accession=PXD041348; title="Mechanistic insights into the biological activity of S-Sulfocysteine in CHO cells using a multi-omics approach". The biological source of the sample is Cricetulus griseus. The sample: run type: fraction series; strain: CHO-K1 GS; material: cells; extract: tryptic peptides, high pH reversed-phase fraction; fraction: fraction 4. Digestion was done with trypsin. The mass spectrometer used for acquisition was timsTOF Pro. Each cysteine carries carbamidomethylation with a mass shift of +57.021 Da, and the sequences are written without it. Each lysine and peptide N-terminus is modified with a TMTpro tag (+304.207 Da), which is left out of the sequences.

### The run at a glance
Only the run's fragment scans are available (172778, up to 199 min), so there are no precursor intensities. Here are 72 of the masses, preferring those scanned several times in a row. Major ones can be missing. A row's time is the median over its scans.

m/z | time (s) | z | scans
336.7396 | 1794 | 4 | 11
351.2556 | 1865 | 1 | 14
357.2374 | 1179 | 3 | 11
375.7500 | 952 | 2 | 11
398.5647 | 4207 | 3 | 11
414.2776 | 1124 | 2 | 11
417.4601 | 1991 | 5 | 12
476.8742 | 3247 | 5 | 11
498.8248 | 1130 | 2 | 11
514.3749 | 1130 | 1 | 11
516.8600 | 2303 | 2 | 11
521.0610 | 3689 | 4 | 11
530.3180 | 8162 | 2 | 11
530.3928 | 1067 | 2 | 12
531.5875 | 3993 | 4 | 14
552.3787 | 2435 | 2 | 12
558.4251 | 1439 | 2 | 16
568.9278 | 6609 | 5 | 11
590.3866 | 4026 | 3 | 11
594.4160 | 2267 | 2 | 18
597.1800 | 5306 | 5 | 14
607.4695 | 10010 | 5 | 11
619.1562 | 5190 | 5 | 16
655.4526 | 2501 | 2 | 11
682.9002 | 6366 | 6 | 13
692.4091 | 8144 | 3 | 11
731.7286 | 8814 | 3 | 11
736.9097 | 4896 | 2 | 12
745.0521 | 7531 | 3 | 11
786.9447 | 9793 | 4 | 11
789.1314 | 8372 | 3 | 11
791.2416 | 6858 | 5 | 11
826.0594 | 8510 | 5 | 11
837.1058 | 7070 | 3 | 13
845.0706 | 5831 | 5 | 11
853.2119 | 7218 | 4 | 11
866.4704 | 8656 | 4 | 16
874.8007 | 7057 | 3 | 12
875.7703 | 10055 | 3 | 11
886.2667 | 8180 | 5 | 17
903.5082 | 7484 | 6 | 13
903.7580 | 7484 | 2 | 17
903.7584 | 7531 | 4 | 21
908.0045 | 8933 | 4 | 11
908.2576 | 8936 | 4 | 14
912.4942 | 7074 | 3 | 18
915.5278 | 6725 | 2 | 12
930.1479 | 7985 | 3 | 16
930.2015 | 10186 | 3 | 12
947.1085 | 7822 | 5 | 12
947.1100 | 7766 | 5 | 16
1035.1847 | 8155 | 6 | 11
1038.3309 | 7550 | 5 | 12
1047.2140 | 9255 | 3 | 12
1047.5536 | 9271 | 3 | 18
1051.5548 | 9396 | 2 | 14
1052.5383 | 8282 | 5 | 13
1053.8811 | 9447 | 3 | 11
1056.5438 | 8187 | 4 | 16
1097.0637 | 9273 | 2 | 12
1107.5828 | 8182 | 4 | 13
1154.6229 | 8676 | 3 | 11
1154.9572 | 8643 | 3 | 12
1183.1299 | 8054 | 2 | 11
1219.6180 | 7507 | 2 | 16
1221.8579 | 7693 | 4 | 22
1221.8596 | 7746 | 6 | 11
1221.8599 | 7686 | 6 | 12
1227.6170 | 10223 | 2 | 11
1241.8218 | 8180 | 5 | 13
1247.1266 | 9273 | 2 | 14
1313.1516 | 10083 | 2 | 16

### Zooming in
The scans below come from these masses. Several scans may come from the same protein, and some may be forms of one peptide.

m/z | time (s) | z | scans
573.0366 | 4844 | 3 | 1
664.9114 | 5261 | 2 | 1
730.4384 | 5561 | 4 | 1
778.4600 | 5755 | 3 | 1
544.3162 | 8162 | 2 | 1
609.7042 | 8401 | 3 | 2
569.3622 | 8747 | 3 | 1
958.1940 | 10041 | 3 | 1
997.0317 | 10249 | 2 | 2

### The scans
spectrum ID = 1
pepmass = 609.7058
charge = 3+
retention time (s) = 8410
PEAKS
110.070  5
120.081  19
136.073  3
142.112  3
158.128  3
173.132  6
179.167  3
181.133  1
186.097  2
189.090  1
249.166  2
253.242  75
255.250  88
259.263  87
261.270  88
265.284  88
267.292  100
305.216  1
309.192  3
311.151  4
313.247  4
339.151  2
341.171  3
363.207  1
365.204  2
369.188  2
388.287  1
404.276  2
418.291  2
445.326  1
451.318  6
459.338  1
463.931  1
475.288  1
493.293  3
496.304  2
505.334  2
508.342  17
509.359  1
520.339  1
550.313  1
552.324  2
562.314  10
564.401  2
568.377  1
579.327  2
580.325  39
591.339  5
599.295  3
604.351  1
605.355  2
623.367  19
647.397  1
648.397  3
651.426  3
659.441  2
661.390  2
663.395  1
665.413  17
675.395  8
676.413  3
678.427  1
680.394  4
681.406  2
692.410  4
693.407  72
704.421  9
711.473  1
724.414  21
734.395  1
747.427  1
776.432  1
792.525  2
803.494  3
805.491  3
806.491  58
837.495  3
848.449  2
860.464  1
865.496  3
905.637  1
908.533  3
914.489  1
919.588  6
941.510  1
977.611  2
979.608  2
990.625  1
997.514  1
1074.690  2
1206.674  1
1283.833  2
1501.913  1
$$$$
Peptide call: TSSIIIALTDGK - 99%
Protein: Anthrax toxin receptor (Antxr2, A0A061IJ36)
Assignments: b4 = 693.41, b5 = 806.49, b3 = 580.33, y4 = 724.41, y3 = 623.37, y2 = 508.34, a4 = 665.41, b3-H2O = 562.31, b4-H2O = 675.40, y1 = 451.32, b6 = 919.59, b2 = 493.29, y5 = 837.50, y6 = 908.53, y3-H2O = 605.36, a3 = 552.32, b7 = 990.63, whole tag = 305.22, b2-H2O = 475.29

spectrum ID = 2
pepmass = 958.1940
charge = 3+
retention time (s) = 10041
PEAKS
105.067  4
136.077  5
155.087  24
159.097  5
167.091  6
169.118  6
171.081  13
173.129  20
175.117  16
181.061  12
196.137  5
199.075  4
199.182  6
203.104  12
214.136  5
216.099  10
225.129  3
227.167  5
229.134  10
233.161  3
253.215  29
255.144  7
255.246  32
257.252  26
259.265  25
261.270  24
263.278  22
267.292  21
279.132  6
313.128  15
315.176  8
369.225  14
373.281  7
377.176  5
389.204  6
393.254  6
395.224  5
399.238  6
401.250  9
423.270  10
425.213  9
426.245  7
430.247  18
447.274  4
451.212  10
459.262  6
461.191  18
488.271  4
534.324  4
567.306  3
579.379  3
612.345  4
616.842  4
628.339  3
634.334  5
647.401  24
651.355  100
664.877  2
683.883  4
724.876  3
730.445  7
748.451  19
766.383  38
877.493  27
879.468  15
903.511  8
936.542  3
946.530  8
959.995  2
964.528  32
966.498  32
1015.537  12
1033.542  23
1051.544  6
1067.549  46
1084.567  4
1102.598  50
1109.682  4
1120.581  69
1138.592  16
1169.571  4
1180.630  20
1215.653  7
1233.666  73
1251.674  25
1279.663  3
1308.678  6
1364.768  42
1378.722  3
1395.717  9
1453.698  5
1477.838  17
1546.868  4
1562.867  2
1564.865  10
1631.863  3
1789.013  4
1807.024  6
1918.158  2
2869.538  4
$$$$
Peptide call: QTITESSSLLLSQLTSLDPQGPPR - 99%
Protein: Integrator complex subunit 1 (H671_4g13127, A0A061I5S7)
Assignments: y6 = 651.36, b9-H2O = 1233.67, b8-H2O = 1120.58, y10 = 1067.55, b10 = 1364.77, y7 = 766.38, b6 = 964.53, y9 = 966.50, b5 = 877.49, b9 = 1251.67, b3 = 647.40, b7-H2O = 1033.54, y11 = 1180.63, b4 = 748.45, b11 = 1477.84, b8 = 1138.59, y1 = 175.12, y8 = 879.47, y3 = 369.23, int SQ = 216.10, b12 = 1564.87, y13 = 1395.72, y2-NH3 = 255.14, b4-H2O = 730.45, y4 = 426.25, b7 = 1051.54, y12 = 1308.68, y6-NH3 = 634.33, b2 = 534.32, b14-NH3 = 1789.01, b12-H2O = 1546.87

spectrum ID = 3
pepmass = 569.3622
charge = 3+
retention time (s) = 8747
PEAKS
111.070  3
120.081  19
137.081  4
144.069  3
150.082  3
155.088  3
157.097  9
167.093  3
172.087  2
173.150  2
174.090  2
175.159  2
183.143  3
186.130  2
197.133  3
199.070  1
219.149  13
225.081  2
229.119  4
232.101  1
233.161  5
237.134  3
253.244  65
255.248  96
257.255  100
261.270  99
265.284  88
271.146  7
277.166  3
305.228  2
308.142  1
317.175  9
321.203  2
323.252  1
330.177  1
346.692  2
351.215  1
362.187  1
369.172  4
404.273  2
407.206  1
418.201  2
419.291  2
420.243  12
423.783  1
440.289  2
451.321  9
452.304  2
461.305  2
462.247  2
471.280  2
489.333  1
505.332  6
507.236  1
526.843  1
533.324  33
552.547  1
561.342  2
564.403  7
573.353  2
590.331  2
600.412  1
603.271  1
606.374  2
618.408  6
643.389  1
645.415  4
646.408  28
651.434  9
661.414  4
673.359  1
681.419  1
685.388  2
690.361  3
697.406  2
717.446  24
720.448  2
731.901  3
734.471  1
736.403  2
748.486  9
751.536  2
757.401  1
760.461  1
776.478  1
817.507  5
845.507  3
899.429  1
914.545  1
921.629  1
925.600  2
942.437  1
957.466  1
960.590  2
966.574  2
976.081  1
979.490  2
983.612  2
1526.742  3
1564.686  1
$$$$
Peptide call: DLLAQLPSLK - 99%
Protein: Trophoblast glycoprotein (Tpbg, A0A8C2LGN8)
Assignments: b2 = 533.32, b3 = 646.41, b4 = 717.45, b1 = 420.24, y4 = 748.49, y1 = 451.32, y3 = 651.43, y2 = 564.40, a3 = 618.41, a2 = 505.33, a5 = 817.51, b5 = 845.51

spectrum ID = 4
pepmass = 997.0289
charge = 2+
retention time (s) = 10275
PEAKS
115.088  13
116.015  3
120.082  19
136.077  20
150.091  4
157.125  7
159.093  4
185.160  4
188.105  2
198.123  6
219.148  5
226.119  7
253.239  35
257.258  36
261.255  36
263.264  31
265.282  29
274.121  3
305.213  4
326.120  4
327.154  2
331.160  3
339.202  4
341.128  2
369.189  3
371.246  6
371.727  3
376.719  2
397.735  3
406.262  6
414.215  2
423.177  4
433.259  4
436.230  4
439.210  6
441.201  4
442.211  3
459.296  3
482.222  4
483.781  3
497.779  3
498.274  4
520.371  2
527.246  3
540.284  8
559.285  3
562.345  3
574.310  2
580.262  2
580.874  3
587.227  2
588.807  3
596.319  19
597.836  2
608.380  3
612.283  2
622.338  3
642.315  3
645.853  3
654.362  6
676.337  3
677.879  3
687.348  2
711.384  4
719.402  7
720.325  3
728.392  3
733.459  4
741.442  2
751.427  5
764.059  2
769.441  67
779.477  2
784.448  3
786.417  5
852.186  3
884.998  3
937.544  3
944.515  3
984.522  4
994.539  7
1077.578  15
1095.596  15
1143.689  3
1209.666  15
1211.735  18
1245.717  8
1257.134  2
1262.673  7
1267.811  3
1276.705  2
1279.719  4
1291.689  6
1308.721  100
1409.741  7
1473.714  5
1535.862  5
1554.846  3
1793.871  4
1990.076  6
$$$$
Peptide call: TLSYPQTNVFVICF - 99%
Protein: Rho-related GTP-binding protein RhoG (H671_3g8575, A0A061IFC2)
Assignments: b9 = 1308.72, b4 = 769.44, imm. Y = 136.08, imm. F = 120.08, b8 = 1209.67, b7 = 1095.60, b7-H2O = 1077.58, b6 = 994.54, b9-NH3 = 1291.69, b1 = 406.26, b4-H2O = 751.43, y2 = 326.12, whole tag = 305.21, b11 = 1554.85, int VFVI = 459.30, int PQTNVF = 687.35, a4 = 741.44

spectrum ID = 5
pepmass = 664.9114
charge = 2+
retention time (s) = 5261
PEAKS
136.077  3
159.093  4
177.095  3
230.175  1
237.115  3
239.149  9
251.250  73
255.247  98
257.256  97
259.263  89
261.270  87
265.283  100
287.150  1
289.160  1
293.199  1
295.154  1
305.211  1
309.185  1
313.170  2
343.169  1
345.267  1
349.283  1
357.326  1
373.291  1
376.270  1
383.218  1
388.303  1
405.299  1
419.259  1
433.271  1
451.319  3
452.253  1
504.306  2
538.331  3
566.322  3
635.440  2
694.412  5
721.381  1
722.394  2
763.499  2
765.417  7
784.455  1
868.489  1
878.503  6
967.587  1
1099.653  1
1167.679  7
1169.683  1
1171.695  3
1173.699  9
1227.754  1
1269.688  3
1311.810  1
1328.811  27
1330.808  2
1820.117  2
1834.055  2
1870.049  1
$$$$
Peptide call: GGFQALK - 90%
Protein: Anthrax toxin receptor (Antxr2, A0A061IJ36)
Assignments: precursor = 1328.81, b5 = 765.42, b6 = 878.50, y1 = 451.32, b3 = 566.32, a3 = 538.33, y3 = 635.44, y4 = 763.50, b2 = 419.26, whole tag = 305.21, y6 = 967.59

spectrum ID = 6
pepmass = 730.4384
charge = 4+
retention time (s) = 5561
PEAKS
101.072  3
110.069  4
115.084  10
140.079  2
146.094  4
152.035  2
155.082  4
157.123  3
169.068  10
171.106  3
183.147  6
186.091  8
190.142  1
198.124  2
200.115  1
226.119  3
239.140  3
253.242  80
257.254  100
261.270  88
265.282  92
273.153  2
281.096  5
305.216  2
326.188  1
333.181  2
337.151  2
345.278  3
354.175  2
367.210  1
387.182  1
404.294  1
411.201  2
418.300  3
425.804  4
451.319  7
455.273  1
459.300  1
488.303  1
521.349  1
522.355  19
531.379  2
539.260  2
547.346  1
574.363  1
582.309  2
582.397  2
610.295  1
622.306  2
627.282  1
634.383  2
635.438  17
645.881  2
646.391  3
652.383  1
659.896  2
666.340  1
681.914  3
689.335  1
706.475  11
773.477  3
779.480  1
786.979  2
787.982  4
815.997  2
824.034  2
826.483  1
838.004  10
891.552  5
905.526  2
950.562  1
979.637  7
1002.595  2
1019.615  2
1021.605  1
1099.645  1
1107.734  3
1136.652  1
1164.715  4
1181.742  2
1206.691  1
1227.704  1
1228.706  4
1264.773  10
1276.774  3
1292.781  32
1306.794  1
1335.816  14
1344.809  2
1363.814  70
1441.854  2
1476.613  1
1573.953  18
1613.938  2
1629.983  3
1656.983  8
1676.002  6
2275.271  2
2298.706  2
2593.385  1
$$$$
Peptide call: LKEQGQAPITPQQGQALAK - 99%
Protein: Rho-related GTP-binding protein RhoG (H671_3g8575, A0A061IFC2)
Assignments: b7 = 1363.81, b6 = 1292.78, y2 = 522.36, b9 = 1573.95, y3 = 635.44, a7 = 1335.82, y4 = 706.48, b10++ = 838.00, b10-H2O = 1656.98, y1 = 451.32, b3 = 979.64, y6 = 891.55, b5 = 1164.72, b2++ = 425.80, b1 = 418.30, imm. Q = 101.07, y7-NH3 = 1002.60, whole tag = 305.22, y7 = 1019.62, int PQQ = 354.18, int PQQG = 411.20, int PQQGQ = 539.26, int PQQGQA = 610.30, y9-NH3 = 1227.70, b12++ = 950.56

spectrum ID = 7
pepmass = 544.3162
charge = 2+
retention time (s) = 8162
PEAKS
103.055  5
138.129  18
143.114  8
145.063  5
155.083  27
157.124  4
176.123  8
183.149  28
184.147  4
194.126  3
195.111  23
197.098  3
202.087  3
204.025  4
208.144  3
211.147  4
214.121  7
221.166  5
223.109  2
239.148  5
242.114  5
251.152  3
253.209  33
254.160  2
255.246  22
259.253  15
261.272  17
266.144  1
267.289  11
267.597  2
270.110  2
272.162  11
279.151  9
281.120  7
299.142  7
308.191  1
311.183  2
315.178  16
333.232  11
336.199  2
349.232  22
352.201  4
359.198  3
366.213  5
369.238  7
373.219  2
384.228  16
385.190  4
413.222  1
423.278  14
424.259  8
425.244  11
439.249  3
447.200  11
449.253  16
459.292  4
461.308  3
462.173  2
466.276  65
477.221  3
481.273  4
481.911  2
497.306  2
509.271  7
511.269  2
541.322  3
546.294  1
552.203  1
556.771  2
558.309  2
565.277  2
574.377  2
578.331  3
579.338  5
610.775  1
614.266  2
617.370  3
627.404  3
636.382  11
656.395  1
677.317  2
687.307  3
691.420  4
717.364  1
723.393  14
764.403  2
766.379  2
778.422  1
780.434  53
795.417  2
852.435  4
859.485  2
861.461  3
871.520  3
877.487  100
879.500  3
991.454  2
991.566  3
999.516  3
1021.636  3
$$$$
Peptide call: M[Oxidation]GPRPLP - 25%
Protein: Rho-related GTP-binding protein RhoG (H671_3g8575, A0A061IFC2), if the peptide is right
Assignments: y6 = 636.38, a1 = 424.26, b2 = 509.27, a2 = 481.27, a3 = 578.33, b5 = 859.49

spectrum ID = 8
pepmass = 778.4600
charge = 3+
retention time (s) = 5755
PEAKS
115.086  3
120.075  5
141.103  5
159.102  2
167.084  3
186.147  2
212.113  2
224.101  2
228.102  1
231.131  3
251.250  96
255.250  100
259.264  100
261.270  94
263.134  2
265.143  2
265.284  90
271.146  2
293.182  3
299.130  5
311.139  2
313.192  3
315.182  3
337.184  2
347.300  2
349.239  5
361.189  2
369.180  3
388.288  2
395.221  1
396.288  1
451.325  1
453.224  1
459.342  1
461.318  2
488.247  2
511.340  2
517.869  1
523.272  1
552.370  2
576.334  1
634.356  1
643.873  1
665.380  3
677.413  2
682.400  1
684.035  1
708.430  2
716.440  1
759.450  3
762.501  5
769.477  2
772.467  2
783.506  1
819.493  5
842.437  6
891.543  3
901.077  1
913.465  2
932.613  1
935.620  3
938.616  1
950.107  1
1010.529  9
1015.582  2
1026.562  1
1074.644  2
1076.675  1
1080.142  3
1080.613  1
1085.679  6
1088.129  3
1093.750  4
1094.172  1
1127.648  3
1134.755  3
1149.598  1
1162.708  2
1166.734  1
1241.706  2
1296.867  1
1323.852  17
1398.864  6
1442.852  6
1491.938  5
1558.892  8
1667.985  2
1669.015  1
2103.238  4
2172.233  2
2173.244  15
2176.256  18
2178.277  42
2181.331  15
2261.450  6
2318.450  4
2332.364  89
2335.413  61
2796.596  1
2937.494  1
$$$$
Peptide call: TASTLLKPAPSGLPSER - 90%
Protein: Integrator complex subunit 1 (H671_4g13127, A0A061I5S7)
Assignments: b7 = 1323.85, y10 = 1010.53, y8 = 842.44, y11 = 1442.85, b9 = 1491.94, b6 = 891.54, b4 = 665.38, b16++ = 1080.14, y9 = 913.47, y4 = 488.25, precursor-H2O+++ = 772.47, y13 = 1669.02

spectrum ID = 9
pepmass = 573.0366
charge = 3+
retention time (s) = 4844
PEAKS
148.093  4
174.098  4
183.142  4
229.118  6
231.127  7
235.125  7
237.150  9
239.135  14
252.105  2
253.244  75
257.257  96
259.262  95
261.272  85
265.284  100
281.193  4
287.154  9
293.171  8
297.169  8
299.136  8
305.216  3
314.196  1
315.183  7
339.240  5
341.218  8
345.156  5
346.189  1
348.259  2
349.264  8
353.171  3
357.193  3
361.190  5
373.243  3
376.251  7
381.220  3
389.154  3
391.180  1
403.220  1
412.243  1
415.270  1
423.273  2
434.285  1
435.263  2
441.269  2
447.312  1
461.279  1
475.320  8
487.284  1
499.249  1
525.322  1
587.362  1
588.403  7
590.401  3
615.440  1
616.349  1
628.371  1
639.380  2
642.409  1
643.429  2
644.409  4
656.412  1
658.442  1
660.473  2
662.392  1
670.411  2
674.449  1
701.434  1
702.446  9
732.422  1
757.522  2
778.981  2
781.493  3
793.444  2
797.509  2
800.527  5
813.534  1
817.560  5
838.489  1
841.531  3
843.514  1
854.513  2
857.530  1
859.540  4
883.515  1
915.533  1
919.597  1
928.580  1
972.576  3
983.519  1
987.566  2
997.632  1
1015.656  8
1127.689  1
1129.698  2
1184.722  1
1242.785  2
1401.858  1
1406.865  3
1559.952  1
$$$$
Peptide call: AVLNPTPIKR - 90%
Protein: Rho-related GTP-binding protein RhoG (H671_3g8575, A0A061IFC2)
Assignments: b4 = 702.45, b2 = 475.32, y6 = 1015.66, b1 = 376.25, b3 = 588.40, y4 = 817.56, y4-NH3 = 800.53, b5-H2O = 781.49, whole tag = 305.22, y8 = 1242.79, y7 = 1129.70, a1 = 348.26, b6-NH3 = 883.52, a4 = 674.45

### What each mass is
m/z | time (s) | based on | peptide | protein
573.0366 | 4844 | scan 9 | AVLNPTPIKR | Rho-related GTP-binding protein RhoG (A0A061IFC2)
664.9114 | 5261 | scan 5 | GGFQALK | Antxr2
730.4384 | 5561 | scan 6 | LKEQGQAPITPQQGQALAK | Rho-related GTP-binding protein RhoG (A0A061IFC2)
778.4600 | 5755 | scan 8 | TASTLLKPAPSGLPSER | Integrator complex subunit 1 (A0A061I5S7)
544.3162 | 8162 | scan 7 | M[Oxidation]GPRPLP (only a guess) | Rho-related GTP-binding protein RhoG (A0A061IFC2), if the peptide is right
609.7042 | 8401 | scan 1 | TSSIIIALTDGK | Antxr2
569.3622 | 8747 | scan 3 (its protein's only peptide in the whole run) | DLLAQLPSLK | Tpbg (rests on one peptide)
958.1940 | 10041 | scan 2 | QTITESSSLLLSQLTSLDPQGPPR | Integrator complex subunit 1 (A0A061I5S7)
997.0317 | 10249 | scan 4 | TLSYPQTNVFVICF | Rho-related GTP-binding protein RhoG (A0A061IFC2)

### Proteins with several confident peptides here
- Scans 1 and 5: 2 peptides of Anthrax toxin receptor (Antxr2, A0A061IJ36). These scans cover residues 139-150 and 201-207 of its 522 residues.
- Scans 2 and 8: 2 peptides of Integrator complex subunit 1 (H671_4g13127, A0A061I5S7). These scans cover residues 41-57 and 820-843 of its 2236 residues.
- Scans 4, 6 and 9: 3 peptides of Rho-related GTP-binding protein RhoG (H671_3g8575, A0A061IFC2). These scans cover residues 139-152, 199-217 and 245-254 of its 261 residues. Scan 7 may belong here too.